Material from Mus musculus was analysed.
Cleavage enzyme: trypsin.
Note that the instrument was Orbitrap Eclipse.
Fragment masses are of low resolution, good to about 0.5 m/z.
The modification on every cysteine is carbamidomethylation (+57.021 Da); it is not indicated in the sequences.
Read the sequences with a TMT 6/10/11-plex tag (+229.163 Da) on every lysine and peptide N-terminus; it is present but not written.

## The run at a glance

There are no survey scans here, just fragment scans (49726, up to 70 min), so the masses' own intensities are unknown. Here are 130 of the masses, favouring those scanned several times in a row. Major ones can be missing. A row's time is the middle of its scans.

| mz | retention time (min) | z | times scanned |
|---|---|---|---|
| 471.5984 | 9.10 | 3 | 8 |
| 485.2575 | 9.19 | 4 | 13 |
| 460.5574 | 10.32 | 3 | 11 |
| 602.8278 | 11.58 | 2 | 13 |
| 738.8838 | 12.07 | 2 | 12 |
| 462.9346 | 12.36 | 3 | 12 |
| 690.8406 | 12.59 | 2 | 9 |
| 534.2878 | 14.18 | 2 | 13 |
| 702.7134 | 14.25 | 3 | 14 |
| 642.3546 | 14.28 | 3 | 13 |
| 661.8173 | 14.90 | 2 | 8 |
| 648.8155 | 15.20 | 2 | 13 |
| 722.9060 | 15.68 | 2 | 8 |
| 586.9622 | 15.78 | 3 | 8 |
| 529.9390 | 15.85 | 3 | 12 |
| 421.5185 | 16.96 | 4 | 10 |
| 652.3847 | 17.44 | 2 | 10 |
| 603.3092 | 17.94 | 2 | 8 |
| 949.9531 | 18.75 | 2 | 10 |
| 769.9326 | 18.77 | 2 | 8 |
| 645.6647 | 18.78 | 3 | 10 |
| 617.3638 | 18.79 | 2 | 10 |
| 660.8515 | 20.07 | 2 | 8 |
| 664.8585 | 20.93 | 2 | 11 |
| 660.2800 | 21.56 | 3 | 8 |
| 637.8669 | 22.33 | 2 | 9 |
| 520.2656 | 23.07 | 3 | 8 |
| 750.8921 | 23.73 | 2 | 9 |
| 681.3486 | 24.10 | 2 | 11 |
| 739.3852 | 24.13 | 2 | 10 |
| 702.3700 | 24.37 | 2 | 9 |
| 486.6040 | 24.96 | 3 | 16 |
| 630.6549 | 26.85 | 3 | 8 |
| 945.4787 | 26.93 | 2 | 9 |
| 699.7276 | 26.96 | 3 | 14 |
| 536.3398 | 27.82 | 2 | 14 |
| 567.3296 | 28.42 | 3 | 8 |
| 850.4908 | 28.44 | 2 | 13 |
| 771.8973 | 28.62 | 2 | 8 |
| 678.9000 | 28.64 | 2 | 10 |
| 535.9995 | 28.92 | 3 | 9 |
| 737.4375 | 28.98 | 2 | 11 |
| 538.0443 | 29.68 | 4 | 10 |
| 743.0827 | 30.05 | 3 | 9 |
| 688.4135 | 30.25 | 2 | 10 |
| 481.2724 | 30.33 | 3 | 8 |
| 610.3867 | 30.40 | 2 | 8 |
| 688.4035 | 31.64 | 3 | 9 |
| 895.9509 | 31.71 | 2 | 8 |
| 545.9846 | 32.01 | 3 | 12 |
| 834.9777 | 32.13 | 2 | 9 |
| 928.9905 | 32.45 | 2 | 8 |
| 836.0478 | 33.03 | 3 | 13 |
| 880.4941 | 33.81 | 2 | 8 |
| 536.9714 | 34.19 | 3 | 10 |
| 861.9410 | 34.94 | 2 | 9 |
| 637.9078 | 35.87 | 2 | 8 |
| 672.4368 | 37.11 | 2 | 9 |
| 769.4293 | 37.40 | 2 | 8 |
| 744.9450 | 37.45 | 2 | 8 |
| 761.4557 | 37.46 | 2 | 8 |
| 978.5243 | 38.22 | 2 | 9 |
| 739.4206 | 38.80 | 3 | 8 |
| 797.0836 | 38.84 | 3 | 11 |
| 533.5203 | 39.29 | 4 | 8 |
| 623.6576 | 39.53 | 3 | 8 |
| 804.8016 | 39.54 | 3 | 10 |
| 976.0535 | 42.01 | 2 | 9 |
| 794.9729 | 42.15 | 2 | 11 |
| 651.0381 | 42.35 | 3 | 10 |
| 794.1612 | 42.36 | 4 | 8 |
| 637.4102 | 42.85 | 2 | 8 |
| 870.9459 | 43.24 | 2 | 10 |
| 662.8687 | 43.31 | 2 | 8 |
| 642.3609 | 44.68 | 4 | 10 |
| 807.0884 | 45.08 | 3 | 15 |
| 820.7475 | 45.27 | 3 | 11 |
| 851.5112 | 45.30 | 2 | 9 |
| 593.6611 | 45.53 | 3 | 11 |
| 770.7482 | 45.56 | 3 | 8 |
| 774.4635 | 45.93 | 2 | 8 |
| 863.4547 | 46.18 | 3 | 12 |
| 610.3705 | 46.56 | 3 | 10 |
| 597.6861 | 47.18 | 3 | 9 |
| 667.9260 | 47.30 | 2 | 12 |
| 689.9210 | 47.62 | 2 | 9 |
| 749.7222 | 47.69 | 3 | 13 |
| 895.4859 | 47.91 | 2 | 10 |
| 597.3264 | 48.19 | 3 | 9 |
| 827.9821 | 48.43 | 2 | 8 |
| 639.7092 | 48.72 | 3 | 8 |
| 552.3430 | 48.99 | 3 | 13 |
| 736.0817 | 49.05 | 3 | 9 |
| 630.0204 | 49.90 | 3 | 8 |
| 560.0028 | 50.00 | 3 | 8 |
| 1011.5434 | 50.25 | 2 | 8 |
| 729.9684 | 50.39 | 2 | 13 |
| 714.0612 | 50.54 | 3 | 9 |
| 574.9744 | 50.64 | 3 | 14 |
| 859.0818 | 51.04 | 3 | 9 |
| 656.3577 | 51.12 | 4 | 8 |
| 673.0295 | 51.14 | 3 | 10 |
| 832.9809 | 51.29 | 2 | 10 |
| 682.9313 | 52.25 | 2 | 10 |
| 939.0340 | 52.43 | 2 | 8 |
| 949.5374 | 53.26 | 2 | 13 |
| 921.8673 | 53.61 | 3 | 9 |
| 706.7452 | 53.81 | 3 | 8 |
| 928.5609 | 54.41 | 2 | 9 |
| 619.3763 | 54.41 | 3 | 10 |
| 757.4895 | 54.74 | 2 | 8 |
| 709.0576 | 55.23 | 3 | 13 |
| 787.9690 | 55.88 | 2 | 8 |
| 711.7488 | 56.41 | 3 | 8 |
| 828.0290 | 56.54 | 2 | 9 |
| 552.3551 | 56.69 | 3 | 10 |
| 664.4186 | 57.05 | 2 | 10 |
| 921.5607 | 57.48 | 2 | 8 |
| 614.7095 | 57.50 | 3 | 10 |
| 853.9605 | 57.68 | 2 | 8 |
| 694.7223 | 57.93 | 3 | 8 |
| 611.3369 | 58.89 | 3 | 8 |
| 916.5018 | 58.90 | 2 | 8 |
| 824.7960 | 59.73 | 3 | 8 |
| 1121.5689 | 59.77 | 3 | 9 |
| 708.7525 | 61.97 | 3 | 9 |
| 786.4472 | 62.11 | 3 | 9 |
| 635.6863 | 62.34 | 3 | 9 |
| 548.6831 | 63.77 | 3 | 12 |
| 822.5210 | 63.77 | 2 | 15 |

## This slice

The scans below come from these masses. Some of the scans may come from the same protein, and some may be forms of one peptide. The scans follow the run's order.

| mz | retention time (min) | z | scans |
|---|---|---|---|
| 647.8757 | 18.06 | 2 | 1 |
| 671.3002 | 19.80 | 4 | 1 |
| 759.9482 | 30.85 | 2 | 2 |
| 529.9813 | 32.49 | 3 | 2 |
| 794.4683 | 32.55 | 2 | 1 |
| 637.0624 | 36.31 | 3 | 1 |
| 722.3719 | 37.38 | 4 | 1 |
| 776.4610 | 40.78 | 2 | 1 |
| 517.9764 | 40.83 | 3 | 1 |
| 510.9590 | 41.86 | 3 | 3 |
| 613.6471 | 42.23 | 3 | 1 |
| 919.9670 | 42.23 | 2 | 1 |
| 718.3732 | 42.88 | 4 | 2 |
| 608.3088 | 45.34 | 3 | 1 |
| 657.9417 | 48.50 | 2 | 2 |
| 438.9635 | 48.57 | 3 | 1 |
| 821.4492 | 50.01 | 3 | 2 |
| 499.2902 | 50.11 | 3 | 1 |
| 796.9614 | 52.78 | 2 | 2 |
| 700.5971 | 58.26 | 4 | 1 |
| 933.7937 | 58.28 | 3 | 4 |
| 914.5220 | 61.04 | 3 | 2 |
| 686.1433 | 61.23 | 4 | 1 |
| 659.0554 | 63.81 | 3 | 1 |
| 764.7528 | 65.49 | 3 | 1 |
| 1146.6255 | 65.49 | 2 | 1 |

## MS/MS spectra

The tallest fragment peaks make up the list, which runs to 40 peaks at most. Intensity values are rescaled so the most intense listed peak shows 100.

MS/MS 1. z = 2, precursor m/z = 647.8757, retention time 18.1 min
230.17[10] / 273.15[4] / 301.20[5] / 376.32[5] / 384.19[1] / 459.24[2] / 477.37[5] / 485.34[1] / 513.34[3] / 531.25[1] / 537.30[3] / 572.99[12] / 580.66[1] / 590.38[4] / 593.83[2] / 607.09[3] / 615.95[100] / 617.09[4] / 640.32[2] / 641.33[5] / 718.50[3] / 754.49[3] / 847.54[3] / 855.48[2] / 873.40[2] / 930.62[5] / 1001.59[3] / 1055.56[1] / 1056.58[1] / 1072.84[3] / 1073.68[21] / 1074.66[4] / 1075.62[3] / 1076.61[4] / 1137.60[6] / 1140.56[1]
Fragment assignments: a1 = 273.15; b1 = 301.20; y1 = 376.32; y2 = 477.37; y3 = 590.38; y4 = 718.50; y5 = 847.54
Peptide candidates: {"AM(+15.99)EQLTK": 0.90}

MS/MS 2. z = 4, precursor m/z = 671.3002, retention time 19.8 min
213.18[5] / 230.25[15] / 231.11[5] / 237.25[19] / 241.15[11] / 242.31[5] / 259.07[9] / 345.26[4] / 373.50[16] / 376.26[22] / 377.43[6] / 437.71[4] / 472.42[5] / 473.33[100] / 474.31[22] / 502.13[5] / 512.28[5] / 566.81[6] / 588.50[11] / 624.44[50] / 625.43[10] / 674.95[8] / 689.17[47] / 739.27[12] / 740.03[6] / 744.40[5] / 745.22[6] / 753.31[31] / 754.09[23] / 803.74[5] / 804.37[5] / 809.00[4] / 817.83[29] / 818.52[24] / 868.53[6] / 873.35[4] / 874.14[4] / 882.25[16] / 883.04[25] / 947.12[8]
Fragment assignments: y2²⁺ = 237.25; b4²⁺ = 373.50; y1 = 376.26; y1+i = 377.43; b5²⁺ = 437.71; y2 = 473.33; y2+i = 474.31; b6²⁺ = 502.13; b7²⁺ = 566.81; y3 = 588.50; b8²⁺ = 624.44; b9²⁺ or y4 = 689.17; b10-H2O²⁺ = 744.40; b4 = 745.22; b10²⁺ = 753.31; b11-H2O²⁺ = 809.00; b11²⁺ = 817.83; b12-H2O²⁺ = 873.35; b12²⁺ = 882.25; b13²⁺ = 947.12
Peptide candidates: {"DREDEEEDEEEEETTDPK": 0.99}

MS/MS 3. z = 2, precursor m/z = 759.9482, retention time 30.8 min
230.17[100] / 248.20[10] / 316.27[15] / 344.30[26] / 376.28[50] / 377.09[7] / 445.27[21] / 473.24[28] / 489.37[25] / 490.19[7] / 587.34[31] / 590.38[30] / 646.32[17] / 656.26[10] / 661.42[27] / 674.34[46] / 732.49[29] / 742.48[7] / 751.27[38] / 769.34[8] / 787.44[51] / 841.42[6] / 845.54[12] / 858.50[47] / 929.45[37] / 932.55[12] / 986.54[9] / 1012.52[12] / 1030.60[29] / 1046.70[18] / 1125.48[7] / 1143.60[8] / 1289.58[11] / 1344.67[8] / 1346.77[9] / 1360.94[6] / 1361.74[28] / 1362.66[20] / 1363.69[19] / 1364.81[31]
Fragment assignments: a1 = 316.27; b1 = 344.30; y1 = 376.28; y1+i = 377.09; a2 = 445.27; b2 = 473.24; y2 = 489.37; y2+i = 490.19; b3 = 587.34; y3 = 590.38; a4 = 646.32; b4-H2O = 656.26; y4 = 661.42; b4 = 674.34; y5 = 732.49; prec-H2O²⁺ = 751.27; b5-H2O = 769.34; b5 = 787.44; b6-NH3 = 841.42; y6 = 845.54; b6 = 858.50; b7 = 929.45; y7 = 932.55; b8-H2O = 1012.52; b8 = 1030.60; y8 = 1046.70; b9-H2O = 1125.48; b9 = 1143.60
Peptide candidates: {"NENSLAATLK": 0.99}

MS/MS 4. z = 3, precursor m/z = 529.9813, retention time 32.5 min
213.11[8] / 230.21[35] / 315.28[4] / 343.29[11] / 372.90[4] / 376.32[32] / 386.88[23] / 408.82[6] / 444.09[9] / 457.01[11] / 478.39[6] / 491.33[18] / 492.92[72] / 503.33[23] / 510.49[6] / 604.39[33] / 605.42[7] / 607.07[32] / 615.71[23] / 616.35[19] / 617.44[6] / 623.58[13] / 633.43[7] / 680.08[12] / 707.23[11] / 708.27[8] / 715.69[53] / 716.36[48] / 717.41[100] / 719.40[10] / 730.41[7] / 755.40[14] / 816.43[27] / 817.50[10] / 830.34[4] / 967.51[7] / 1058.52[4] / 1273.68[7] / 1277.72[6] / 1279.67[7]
Fragment assignments: a1 = 315.28; b1 = 343.29; y1 = 376.32; b4²⁺ = 386.88; y5²⁺ = 408.82; y2 = 491.33; b6²⁺ = 492.92; b2 = 503.33; y3 = 604.39; y3+i = 605.42; b8²⁺ = 607.07; b3 = 616.35; b3+i = 617.44; y8²⁺ = 623.58; y4 = 719.40; y5 = 816.43; y5+i = 817.50; b6-NH3 = 967.51
Peptide candidates: {"LCLRPDIDK": 0.99}

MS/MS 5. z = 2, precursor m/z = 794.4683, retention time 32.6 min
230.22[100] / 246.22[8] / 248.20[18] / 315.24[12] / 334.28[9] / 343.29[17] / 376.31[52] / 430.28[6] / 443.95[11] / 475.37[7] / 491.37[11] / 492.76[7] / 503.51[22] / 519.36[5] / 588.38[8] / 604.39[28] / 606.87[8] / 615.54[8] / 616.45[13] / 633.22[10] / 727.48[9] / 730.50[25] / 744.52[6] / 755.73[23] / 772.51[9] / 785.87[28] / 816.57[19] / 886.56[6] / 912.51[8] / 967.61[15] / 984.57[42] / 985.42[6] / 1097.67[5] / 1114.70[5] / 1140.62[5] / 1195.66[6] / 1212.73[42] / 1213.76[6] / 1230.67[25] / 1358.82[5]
The same neutral mass as scan 4, at another charge and at about the same time. Shared peaks include that scan's b2, b3, b6²⁺, b8²⁺, y1, y2, y3 and y5.
Fragment assignments: a1 = 315.24; b1 = 343.29; y1 = 376.31; a2 = 475.37; y2 = 491.37; b6²⁺ = 492.76; b2 = 503.51; a3 = 588.38; y3 = 604.39; b8²⁺ = 606.87; b3 = 616.45; a4 = 744.52; b4 = 772.51; y5 = 816.57; b6-NH3 = 967.61; b6 = 984.57; b6+i = 985.42; b7 = 1097.67; b8-NH3 = 1195.66; b8 = 1212.73; b8+i = 1213.76
Peptide candidates: {"LCLRPDIDK": 0.99}

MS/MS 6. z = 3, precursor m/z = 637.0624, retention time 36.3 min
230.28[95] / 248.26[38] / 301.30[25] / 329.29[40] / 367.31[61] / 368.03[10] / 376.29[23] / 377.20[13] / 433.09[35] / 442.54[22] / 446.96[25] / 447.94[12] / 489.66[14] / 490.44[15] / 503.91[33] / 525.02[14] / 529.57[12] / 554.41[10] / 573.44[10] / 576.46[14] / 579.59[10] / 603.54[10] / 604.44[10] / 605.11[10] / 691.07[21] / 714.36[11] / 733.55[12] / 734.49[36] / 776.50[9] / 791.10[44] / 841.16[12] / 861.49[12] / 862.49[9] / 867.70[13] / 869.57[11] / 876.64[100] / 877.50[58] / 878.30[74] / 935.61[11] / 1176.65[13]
Fragment assignments: a1 = 301.30; b1 = 329.29; y2²⁺ = 367.31; y1 = 376.29; y5²⁺ = 525.02; y8²⁺ = 691.07; b5 = 714.36; y2 = 733.55; y9²⁺ = 734.49; y10²⁺ = 791.10; b6 = 861.49; y4 = 935.61; b9 = 1176.65
Peptide candidates: {"VISGQFLSDKK": 0.99}

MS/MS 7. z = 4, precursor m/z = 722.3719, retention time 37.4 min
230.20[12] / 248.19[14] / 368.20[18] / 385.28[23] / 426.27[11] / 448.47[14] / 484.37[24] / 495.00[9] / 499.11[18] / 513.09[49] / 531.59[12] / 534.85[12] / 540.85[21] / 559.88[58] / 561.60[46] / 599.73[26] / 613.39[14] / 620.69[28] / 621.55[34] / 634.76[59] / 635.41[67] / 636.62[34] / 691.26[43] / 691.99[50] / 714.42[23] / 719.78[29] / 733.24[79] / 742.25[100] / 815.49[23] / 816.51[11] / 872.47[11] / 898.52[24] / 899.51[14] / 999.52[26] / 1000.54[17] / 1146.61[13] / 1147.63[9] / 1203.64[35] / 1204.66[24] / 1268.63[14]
Fragment assignments: y3-NH3 = 368.20; y3 = 385.28; b2-NH3 = 426.27; b6²⁺ = 448.47; y4 = 484.37; b7²⁺ = 513.09; b13³⁺ = 559.88; b8²⁺ = 561.60; y5 = 613.39; y11²⁺ or b9²⁺ = 634.76; y6 = 714.42; b11²⁺ = 742.25; y7 = 815.49; y7+i = 816.51; b9 = 1268.63
Peptide candidates: {"GRPPEEEPFITHGFTM(+15.99)TTEVPLR": 0.98}

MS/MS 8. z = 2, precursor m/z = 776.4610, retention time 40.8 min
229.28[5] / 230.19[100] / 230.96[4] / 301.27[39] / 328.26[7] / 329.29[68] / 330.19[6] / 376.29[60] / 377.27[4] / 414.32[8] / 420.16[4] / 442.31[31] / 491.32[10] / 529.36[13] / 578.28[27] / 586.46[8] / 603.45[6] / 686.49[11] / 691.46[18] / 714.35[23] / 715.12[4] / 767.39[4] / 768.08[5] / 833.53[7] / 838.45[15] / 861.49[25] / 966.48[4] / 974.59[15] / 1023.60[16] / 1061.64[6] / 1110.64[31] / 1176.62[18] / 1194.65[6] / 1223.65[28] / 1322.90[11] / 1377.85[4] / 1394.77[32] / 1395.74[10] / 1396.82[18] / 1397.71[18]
Relative to scan 6, the neutral mass is about 357.26 Da lighter. The peaks in common include scan 6's b1, b5, b6, b9 and y1. Shifted by that mass: scan 6's y4 to 578.28 (y3 here).
Fragment assignments: a1 = 301.27; b1 = 329.29; y1 = 376.29; y1+i = 377.27; a2 = 414.32; b2 = 442.31; y2 = 491.32; b3 = 529.36; y3 = 578.28; b4 = 586.46; y9-H2O²⁺ = 603.45; a5 = 686.49; y4 = 691.46; b5 = 714.35; prec-H2O²⁺ = 767.39; a6 = 833.53; y5 = 838.45; b6 = 861.49; y6 = 966.48; b7 = 974.59; y7 = 1023.60; b8 = 1061.64; y8 = 1110.64; b9 = 1176.62; y9 = 1223.65
Peptide candidates: {"VISGQFLSDK": 0.99}

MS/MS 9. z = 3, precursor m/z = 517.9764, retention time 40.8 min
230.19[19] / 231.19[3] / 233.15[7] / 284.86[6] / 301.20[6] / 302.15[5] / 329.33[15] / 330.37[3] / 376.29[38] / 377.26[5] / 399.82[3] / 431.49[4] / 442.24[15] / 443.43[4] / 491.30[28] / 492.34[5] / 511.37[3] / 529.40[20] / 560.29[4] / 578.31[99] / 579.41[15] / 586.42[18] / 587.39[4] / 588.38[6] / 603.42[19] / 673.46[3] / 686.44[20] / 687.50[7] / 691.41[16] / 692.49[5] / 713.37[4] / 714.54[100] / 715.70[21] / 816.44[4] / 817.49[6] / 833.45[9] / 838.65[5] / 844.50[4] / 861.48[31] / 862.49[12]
The same neutral mass as scan 8, in a different charge state and at about the same time. Shared peaks include that scan's b4, b5, b6, y1, y2, y3, y4 and y5.
Fragment assignments: a1 = 301.20; b1 = 329.33; y1 = 376.29; y1+i = 377.26; b6²⁺ = 431.49; b2 = 442.24; b2+i = 443.43; y2 = 491.30; y2+i = 492.34; b3-H2O = 511.37; b3 = 529.40; y3-H2O = 560.29; y3 = 578.31; y3+i = 579.41; b4 = 586.42; b4+i = 587.39; y9-H2O²⁺ = 603.42; y4-H2O = 673.46; a5 = 686.44; y4 = 691.41; y4+i = 692.49; b5 = 714.54; b5+i = 715.70; y5 = 838.65; b6-NH3 = 844.50; b6 = 861.48; b6+i = 862.49
Peptide candidates: {"VISGQFLSDK": 0.99}

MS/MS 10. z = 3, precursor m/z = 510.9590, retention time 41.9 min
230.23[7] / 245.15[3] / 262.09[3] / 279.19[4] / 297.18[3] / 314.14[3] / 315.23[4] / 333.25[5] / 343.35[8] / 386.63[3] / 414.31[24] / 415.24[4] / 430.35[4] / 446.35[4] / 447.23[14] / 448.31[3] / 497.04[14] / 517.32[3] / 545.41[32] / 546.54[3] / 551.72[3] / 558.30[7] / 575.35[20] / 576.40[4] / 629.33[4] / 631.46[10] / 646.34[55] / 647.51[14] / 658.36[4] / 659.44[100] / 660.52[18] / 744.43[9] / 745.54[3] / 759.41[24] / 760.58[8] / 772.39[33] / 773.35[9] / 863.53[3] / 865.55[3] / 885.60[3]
Fragment assignments: y2-NH3 = 245.15; y2 = 262.09; y3 = 333.25; b1 = 343.35; b2 = 414.31; b2+i = 415.24; y4 = 447.23; y4+i = 448.31; a3 = 517.32; b3 = 545.41; b3+i = 546.54; y5-NH3 = 558.30; y5 = 575.35; y5+i = 576.40; y6-NH3 = 629.33; a4 = 631.46; y6 = 646.34; y6+i = 647.51; b4 = 659.44; b4+i = 660.52; a5 = 744.43; y7 = 759.41; y7+i = 760.58; b5 = 772.39; b5+i = 773.35; b6 = 885.60
Peptide candidates: {"LAMNILAQNASR": 0.99}

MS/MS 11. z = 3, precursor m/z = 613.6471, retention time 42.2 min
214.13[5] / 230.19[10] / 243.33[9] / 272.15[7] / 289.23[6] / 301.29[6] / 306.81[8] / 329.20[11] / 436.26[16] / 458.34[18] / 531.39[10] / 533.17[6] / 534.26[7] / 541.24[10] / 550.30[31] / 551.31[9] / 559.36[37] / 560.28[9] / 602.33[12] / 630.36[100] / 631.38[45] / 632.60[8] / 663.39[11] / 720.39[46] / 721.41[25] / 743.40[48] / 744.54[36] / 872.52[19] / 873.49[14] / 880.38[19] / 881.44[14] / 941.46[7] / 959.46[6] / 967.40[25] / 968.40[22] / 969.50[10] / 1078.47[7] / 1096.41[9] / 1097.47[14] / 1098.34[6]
Fragment assignments: y2-NH3 = 272.15; y2 = 289.23; a1 = 301.29; b1 = 329.20; y3 = 436.26; b2 = 458.34; a3 = 531.39; y4-NH3 = 533.17; b3-H2O = 541.24; y4 = 550.30; y4+i = 551.31; b3 = 559.36; b4 = 630.36; b4+i = 631.38; y5 = 663.39; y6 = 720.39; y6+i = 721.41; b5 = 743.40; b6 = 872.52; y7 = 880.38; b7-H2O = 941.46; b7 = 959.46; y8 = 967.40; y9-H2O = 1078.47; y9 = 1096.41
Peptide candidates: {"VETALESCGLNFNR": 0.99}

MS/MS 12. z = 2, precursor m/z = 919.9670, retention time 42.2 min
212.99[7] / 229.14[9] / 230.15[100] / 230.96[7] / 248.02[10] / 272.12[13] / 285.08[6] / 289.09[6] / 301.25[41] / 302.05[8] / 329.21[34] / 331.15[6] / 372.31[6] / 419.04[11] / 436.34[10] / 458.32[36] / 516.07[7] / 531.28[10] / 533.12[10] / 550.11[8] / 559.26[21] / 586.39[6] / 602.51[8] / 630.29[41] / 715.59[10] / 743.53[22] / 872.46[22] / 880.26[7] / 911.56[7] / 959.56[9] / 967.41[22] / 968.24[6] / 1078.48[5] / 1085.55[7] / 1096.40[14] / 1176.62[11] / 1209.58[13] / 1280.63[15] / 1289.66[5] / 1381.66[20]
The same neutral mass as scan 11, at another charge and at about the same time. Shared peaks include scan 11's b4, b5, b6, b7, y2, y3, y8 and y9.
Fragment assignments: y2-NH3 = 272.12; y2 = 289.09; a1 = 301.25; b1 = 329.21; y3 = 436.34; b2 = 458.32; a3 = 531.28; b3 = 559.26; a4 = 602.51; b4 = 630.29; a5 = 715.59; b5 = 743.53; b6 = 872.46; b7 = 959.56; y8 = 967.41; y8+i = 968.24; y9-H2O = 1078.48; y9 = 1096.40; b9 = 1176.62; y10 = 1209.58; y11 = 1280.63; b10 = 1289.66; y12 = 1381.66
Peptide candidates: {"VETALESCGLNFNR": 0.99}

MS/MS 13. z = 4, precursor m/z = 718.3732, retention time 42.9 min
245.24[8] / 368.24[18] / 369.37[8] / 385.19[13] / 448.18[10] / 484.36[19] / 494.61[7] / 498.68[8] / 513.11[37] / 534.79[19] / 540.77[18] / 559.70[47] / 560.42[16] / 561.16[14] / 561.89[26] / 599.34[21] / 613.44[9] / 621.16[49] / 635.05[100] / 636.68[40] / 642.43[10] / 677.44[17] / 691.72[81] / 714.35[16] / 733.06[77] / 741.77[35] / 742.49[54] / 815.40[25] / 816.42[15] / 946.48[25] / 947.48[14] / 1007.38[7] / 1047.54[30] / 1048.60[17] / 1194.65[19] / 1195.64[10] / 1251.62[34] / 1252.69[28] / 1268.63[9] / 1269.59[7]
Relative to scan 7, this peptide measures about 15.99 Da lighter. Shared peaks include scan 7's b9, b11²⁺, b13³⁺, y3, y4, y5, y6 and y7.
Fragment assignments: y3-NH3 = 368.24; y3 = 385.19; b6²⁺ = 448.18; y4 = 484.36; b7²⁺ = 513.11; b12³⁺ = 540.77; b13³⁺ = 559.70; b8²⁺ = 561.16; y5 = 613.44; b9²⁺ = 635.05; b15³⁺ = 642.43; b10²⁺ = 691.72; y6 = 714.35; b11-H2O²⁺ = 733.06; b11²⁺ = 741.77; y7 = 815.40; y7+i = 816.42; y8 = 946.48; y8+i = 947.48; b7-NH3 = 1007.38; y9 = 1047.54; y9+i = 1048.60; y10 = 1194.65; y10+i = 1195.64; y11 = 1251.62; y11+i = 1252.69; b9 = 1268.63; b9+i = 1269.59
Peptide candidates: {"GRPPEEEPFITHGFTMTTEVPLR": 0.99}

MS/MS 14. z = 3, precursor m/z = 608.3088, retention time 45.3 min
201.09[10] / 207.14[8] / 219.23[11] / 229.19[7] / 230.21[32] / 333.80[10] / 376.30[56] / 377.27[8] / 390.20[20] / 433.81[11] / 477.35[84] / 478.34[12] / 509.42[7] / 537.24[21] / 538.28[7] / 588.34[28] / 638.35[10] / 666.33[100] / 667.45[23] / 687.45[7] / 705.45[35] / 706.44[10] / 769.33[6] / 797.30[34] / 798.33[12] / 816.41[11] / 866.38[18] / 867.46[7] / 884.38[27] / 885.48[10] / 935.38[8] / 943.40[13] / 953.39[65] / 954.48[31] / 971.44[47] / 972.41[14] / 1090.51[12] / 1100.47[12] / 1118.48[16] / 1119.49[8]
Fragment assignments: b3²⁺ = 333.80; y1 = 376.30; y1+i = 377.27; b1 = 390.20; b5-H2O²⁺ = 433.81; y2 = 477.35; y2+i = 478.34; a2 = 509.42; b2 = 537.24; b2+i = 538.28; y3-H2O = 588.34; a3 = 638.35; b3 = 666.33; b3+i = 667.45; y4-H2O = 687.45; y4 = 705.45; y4+i = 706.44; a4 = 769.33; b4 = 797.30; b4+i = 798.33; b5-H2O = 866.38; b5-H2O+i = 867.46; b5 = 884.38; b5+i = 885.48; b6-H2O = 953.39; b6-H2O+i = 954.48; b6 = 971.44; b6+i = 972.41; b7-H2O = 1100.47; b7 = 1118.48; b7+i = 1119.49
Peptide candidates: {"CFEMSSFVETK": 0.99}

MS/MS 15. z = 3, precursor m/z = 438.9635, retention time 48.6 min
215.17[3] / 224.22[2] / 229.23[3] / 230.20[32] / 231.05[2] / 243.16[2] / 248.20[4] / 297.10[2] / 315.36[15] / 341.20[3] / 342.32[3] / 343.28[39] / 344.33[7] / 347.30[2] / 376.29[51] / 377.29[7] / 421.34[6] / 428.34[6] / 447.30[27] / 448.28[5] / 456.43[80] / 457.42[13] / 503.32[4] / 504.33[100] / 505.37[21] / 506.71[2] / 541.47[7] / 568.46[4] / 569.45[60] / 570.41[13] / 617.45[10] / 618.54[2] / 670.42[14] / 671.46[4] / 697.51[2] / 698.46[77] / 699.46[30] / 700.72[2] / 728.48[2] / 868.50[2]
Fragment assignments: a1 = 315.36; b1 = 343.28; y1 = 376.29; y1+i = 377.29; y6-H2O²⁺ = 421.34; a2 = 428.34; y2 = 447.30; y2+i = 448.28; b2 = 456.43; b2+i = 457.42; y3 = 504.33; y3+i = 505.37; a3 = 541.47; b3 = 569.45; b3+i = 570.41; y4 = 617.45; y4+i = 618.54; b4 = 698.46; b4+i = 699.46; b6 = 868.50
Peptide candidates: {"ILLEIGAK": 0.99}

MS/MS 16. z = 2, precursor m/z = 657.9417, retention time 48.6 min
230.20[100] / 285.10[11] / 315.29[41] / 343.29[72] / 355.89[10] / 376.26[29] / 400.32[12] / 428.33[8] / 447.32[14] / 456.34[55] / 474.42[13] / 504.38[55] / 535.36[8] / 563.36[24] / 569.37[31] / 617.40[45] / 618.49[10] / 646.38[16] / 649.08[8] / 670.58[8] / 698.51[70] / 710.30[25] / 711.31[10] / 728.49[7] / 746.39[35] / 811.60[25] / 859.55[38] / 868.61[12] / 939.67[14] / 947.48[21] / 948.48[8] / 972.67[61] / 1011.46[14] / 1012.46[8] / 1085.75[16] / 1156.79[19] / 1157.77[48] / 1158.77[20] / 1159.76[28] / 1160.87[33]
The same neutral mass as scan 15, in a different charge state and at about the same time. The peaks in common include scan 15's b2, b3, b4, b6, y1, y2, y3 and y4.
Fragment assignments: a1 = 315.29; b1 = 343.29; y1 = 376.26; a2 = 428.33; y2 = 447.32; b2 = 456.34; y3 = 504.38; b3 = 569.37; y4 = 617.40; y4+i = 618.49; prec-H2O²⁺ = 649.08; b4 = 698.51; y5-H2O = 728.49; y5 = 746.39; b5 = 811.60; y6 = 859.55; b6 = 868.61; b7 = 939.67; y7 = 972.67
Peptide candidates: {"ILLEIGAK": 0.99}

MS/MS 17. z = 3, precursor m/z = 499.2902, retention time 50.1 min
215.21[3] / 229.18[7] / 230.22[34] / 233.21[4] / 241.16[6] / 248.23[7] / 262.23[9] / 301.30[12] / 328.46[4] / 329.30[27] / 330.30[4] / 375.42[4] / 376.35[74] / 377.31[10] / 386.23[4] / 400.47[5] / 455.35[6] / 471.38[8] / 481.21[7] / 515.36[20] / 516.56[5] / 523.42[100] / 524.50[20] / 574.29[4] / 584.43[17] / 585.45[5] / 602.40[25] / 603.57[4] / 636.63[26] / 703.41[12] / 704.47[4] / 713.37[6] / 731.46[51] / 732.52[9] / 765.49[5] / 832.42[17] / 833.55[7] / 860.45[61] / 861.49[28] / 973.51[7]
Fragment assignments: y2²⁺ = 262.23; a1 = 301.30; b1 = 329.30; y1 = 376.35; y1+i = 377.31; b2 = 515.36; y2 = 523.42; y2+i = 524.50; b3-H2O or y7²⁺ = 584.43; b3 = 602.40; b3+i = 603.57; y3 = 636.63; a4 = 703.41; b4-H2O = 713.37; b4 = 731.46; b4+i = 732.52; y4 = 765.49; b5 = 860.45; b5+i = 861.49; b6 = 973.51
Peptide candidates: {"VWSEELFK": 0.99}

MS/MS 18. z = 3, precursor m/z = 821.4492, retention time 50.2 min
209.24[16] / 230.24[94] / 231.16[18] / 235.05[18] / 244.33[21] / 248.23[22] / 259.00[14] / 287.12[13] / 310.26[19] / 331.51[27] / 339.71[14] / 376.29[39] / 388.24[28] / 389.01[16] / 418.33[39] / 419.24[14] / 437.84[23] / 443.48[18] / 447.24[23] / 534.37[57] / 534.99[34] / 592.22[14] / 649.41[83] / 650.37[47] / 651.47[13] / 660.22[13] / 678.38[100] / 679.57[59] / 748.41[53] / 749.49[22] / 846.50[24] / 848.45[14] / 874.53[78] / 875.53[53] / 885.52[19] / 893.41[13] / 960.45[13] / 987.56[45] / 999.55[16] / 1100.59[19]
Fragment assignments: b4²⁺ = 339.71; y1 = 376.29; b5²⁺ = 388.24; b2 = 418.33; b2+i = 419.24; b6²⁺ = 437.84; y6²⁺ = 443.48; y2 = 447.24; y3 = 534.37; y4 = 649.41; y4+i = 650.37; b4 = 678.38; y5 = 748.41; y5+i = 749.49; a6 = 846.50; b6 = 874.53; b6+i = 875.53; y6 = 885.52; y14²⁺ = 893.41; b7 = 987.56; y7 = 999.55; b8 = 1100.59
Peptide candidates: {"TSPYPVILSFENHVDSAK": 0.99}

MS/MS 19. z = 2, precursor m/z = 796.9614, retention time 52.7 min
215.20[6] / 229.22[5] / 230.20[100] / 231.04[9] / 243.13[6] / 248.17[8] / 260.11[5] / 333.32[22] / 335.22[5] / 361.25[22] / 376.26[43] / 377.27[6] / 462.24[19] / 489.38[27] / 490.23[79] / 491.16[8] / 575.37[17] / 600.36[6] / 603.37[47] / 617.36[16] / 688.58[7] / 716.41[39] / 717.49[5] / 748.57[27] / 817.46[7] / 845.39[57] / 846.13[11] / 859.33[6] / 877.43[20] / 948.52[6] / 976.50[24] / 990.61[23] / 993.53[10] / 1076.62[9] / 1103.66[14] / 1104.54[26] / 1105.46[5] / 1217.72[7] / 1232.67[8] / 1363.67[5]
Fragment assignments: a1 = 333.32; b1 = 361.25; y1 = 376.26; y1+i = 377.27; a2 = 462.24; y2 = 489.38; b2 = 490.23; b2+i = 491.16; a3 = 575.37; y3-NH3 = 600.36; b3 = 603.37; y3 = 617.36; b4 = 716.41; b4+i = 717.49; y4 = 748.57; a5 = 817.46; b5 = 845.39; y5-H2O = 859.33; y5 = 877.43; a6 = 948.52; b6 = 976.50; y6 = 990.61; a7 = 1076.62; y7 = 1103.66; b7 = 1104.54; b7+i = 1105.46; b8 = 1217.72; y8 = 1232.67
Peptide candidates: {"MEILEMQLK": 0.99}

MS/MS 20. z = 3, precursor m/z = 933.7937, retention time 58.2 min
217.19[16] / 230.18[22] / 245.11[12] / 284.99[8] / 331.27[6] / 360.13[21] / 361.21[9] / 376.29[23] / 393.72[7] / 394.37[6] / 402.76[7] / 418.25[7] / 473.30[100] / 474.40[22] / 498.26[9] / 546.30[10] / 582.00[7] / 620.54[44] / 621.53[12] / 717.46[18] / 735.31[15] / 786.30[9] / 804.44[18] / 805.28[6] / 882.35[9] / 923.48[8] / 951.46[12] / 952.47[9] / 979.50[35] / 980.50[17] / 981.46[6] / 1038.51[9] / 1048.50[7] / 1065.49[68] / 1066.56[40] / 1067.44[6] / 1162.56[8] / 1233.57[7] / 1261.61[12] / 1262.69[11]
Fragment assignments: b1 = 331.27; y1 = 376.29; b6²⁺ = 402.76; b2 = 418.25; y2 = 473.30; y2+i = 474.40; b3 = 546.30; b9²⁺ = 582.00; y3 = 620.54; y3+i = 621.53; b5 or y4-H2O = 717.46; y4 = 735.31; b6-H2O = 786.30; b6 = 804.44; b6+i = 805.28; y5 = 882.35; a7 = 923.48; b7 = 951.46; b7+i = 952.47; y6 = 979.50; y6+i = 980.50; b8-NH3 = 1048.50; b8 = 1065.49; b8+i = 1066.56; b9 = 1162.56; b10 = 1261.61; b10+i = 1262.69
Peptide candidates: {"TSQGNSFNPVWDEEPFDFPK": 0.99}

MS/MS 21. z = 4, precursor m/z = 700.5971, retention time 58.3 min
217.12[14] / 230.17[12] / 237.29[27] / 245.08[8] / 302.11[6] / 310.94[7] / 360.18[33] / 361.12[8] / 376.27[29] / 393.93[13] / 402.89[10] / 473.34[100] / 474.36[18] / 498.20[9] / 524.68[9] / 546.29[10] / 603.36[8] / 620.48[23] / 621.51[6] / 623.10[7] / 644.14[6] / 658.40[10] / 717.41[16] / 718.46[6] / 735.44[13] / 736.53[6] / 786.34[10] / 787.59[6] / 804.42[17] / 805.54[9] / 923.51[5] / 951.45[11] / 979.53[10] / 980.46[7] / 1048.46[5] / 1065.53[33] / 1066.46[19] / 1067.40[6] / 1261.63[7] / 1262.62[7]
The same neutral mass as scan 20, in a different charge state and at about the same time. Recurring here: scan 20's b7, b8, b10, y1, y2, y3, y4 and y6.
Fragment assignments: y2²⁺ = 237.29; y3²⁺ = 310.94; y1 = 376.27; b6²⁺ = 402.89; y2 = 473.34; y2+i = 474.36; b3 = 546.29; b4 = 603.36; y3 = 620.48; y3+i = 621.51; b5 = 717.41; y4 = 735.44; y4+i = 736.53; b6-H2O = 786.34; b6 = 804.42; b6+i = 805.54; a7 = 923.51; b7 = 951.45; y6 = 979.53; y6+i = 980.46; b8-NH3 = 1048.46; b8 = 1065.53; b8+i = 1066.46; b10 = 1261.63
Peptide candidates: {"TSQGNSFNPVWDEEPFDFPK": 0.99}

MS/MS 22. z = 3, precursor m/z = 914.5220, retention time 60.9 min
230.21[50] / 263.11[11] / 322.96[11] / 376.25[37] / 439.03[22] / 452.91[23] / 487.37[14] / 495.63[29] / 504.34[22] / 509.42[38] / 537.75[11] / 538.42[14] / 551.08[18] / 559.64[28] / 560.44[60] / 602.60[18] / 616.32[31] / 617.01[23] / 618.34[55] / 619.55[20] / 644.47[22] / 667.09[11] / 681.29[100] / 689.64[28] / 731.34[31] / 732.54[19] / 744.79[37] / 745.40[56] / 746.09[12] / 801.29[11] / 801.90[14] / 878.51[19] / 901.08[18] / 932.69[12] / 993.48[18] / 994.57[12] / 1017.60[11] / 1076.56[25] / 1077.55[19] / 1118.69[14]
Fragment assignments: b2²⁺ = 322.96; y1 = 376.25; b4²⁺ = 452.91; y2-NH3 = 487.37; y2 = 504.34; b5²⁺ = 509.42; b7²⁺ or a2 = 616.32; y3 = 618.34; b2 = 644.47; b8²⁺ = 681.29; y4 = 731.34; y4+i = 732.54; b9²⁺ = 745.40; b10²⁺ = 801.90; y5 = 878.51; b12²⁺ = 932.69; y6 = 993.48; y6+i = 994.57; b5 = 1017.60; b6 = 1118.69
Peptide candidates: {"GKPYLTLEQLM(+15.99)DFINQK": 0.99}

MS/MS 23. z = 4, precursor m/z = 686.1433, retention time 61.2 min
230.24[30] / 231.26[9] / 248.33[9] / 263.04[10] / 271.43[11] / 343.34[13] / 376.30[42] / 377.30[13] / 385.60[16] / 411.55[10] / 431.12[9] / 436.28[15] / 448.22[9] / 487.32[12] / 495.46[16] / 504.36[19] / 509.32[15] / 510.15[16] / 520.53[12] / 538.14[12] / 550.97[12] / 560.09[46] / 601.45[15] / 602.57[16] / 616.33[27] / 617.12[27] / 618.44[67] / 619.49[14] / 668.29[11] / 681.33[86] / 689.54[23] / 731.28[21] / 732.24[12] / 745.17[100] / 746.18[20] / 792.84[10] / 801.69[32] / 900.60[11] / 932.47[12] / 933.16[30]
Same neutral mass as scan 22, at another charge and at about the same time. The peaks in common include that scan's b8²⁺, b9²⁺, b10²⁺, b12²⁺, y1, y2, y3 and y4.
Fragment assignments: y1 = 376.30; y1+i = 377.30; y2-NH3 = 487.32; y2 = 504.36; b5²⁺ = 509.32; b6²⁺ = 560.09; y3-NH3 = 601.45; b7²⁺ or a2 = 616.33; y3 = 618.44; y3+i = 619.49; b8²⁺ = 681.33; y4 = 731.28; y4+i = 732.24; b9²⁺ = 745.17; b10²⁺ = 801.69; b12²⁺ = 932.47
Peptide candidates: {"GKPYLTLEQLM(+15.99)DFINQK": 0.99}

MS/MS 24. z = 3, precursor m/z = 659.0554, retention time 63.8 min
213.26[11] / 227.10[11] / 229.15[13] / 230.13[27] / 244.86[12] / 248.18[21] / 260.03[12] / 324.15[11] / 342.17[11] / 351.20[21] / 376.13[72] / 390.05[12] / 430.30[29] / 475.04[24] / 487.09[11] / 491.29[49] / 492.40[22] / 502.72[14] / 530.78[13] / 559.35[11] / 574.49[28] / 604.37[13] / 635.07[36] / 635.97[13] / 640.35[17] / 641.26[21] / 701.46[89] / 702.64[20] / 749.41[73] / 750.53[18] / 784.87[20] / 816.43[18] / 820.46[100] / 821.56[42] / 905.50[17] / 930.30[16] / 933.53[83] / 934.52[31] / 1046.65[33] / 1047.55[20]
Fragment assignments: y4²⁺ = 351.20; y1 = 376.13; b2 = 430.30; y2 = 491.29; y2+i = 492.40; b3-H2O = 559.35; y3 = 604.37; y4 = 701.46; y4+i = 702.64; b5 = 749.41; b5+i = 750.53; y5 = 816.43; b6 = 820.46; b6+i = 821.56; b7 = 933.53; b7+i = 934.52; b8 = 1046.65; b8+i = 1047.55
Peptide candidates: {"SIFGDALLIDPLDK": 0.99}

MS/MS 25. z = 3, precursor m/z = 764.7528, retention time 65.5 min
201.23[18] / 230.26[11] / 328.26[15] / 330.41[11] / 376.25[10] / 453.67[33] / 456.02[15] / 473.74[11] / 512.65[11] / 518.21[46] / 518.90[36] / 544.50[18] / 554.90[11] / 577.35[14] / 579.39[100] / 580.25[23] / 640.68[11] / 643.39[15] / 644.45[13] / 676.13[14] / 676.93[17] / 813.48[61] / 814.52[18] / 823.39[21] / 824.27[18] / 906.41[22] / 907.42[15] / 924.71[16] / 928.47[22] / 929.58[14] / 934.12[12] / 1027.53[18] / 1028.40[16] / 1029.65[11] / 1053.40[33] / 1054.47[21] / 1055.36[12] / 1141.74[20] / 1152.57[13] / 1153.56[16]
Fragment assignments: y5 = 544.50; b3 = 579.39; b3+i = 580.25; y6 = 643.39; y8 = 813.48; y8+i = 814.52; b5 = 823.39; y9 = 928.47; y9+i = 929.58; y10 = 1027.53; b7 = 1053.40; b7+i = 1054.47; b8 = 1152.57
Peptide candidates: {"SFDPFTEVIVDGIVANALR": 0.99}

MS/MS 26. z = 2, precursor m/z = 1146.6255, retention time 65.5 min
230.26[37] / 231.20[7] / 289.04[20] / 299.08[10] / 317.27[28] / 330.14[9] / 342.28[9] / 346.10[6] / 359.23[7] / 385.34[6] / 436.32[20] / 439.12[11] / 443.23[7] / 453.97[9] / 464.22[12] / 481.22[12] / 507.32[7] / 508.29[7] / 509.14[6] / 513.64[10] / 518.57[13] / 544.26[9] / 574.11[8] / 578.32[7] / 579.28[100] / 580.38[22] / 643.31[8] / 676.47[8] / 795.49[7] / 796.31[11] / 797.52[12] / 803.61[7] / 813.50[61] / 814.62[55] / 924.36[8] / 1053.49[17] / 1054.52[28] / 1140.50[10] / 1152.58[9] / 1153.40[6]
The same neutral mass as scan 25, in a different charge state and at about the same time. Recurring here: that scan's b3, b7, b8, y5, y6 and y8.
Fragment assignments: a1 = 289.04; b1 = 317.27; y3-NH3 = 342.28; y3 = 359.23; a2 = 436.32; b2 = 464.22; y5 = 544.26; b3 = 579.28; b3+i = 580.38; y6 = 643.31; b4 = 676.47; y8 = 813.50; b6 = 924.36; b7 = 1053.49; b8 = 1152.58; b8+i = 1153.40
Peptide candidates: {"SFDPFTEVIVDGIVANALR": 0.99}

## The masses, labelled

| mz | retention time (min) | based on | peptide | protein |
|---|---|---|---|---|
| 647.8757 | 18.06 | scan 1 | AM(+15.99)EQLTK | Plcb3 |
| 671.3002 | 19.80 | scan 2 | DREDEEEDEEEEETTDPK | Plcb3 |
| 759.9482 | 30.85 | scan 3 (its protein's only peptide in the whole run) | NENSLAATLK | Vma21 (rests on one peptide) |
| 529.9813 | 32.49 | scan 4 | LCLRPDIDK | Plcb3 |
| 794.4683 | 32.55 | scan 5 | LCLRPDIDK | Plcb3 |
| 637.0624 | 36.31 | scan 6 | VISGQFLSDKK | Plcb3 |
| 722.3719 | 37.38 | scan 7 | GRPPEEEPFITHGFTM(+15.99)TTEVPLR | Plcb3 |
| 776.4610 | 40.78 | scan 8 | VISGQFLSDK | Plcb3 |
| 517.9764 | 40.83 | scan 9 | VISGQFLSDK | Plcb3 |
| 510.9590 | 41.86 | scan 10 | LAMNILAQNASR | Plcb3 |
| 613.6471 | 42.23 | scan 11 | VETALESCGLNFNR | Plcb3 |
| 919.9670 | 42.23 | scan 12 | VETALESCGLNFNR | Plcb3 |
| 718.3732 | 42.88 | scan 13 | GRPPEEEPFITHGFTMTTEVPLR | Plcb3 |
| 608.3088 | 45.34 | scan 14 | CFEMSSFVETK | Plcb3 |
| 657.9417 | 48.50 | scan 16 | ILLEIGAK | Plcb3 |
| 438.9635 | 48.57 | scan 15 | ILLEIGAK | Plcb3 |
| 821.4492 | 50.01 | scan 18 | TSPYPVILSFENHVDSAK | Plcb3 |
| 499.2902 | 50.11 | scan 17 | VWSEELFK | Plcb3 |
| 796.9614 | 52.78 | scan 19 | MEILEMQLK | Tpm4 |
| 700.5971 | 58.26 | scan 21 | TSQGNSFNPVWDEEPFDFPK | Plcb3 |
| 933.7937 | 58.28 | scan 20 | TSQGNSFNPVWDEEPFDFPK | Plcb3 |
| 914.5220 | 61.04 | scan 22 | GKPYLTLEQLM(+15.99)DFINQK | Plcb3 |
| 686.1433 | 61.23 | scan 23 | GKPYLTLEQLM(+15.99)DFINQK | Plcb3 |
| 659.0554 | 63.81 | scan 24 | SIFGDALLIDPLDK | Plcb3 |
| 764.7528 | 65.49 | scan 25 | SFDPFTEVIVDGIVANALR | Plcb3 |
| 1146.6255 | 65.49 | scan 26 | SFDPFTEVIVDGIVANALR | Plcb3 |

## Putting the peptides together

- Scans 1, 2, 4, 5, 6, 7, 8, 9, 10, 11, 12, 13, 14, 15, 16, 17, 18, 20, 21, 22, 23, 24, 25 and 26: 16 peptides of 1-phosphatidylinositol 4,5-bisphosphate phosphodiesterase beta-3 (Plcb3, P51432). These scans cover residues 130-149, 186-199, 220-253, 368-390, 403-420, 431-444, 555-572, 615-632, 712-730, 733-743 and 767-786 of its 1234 residues.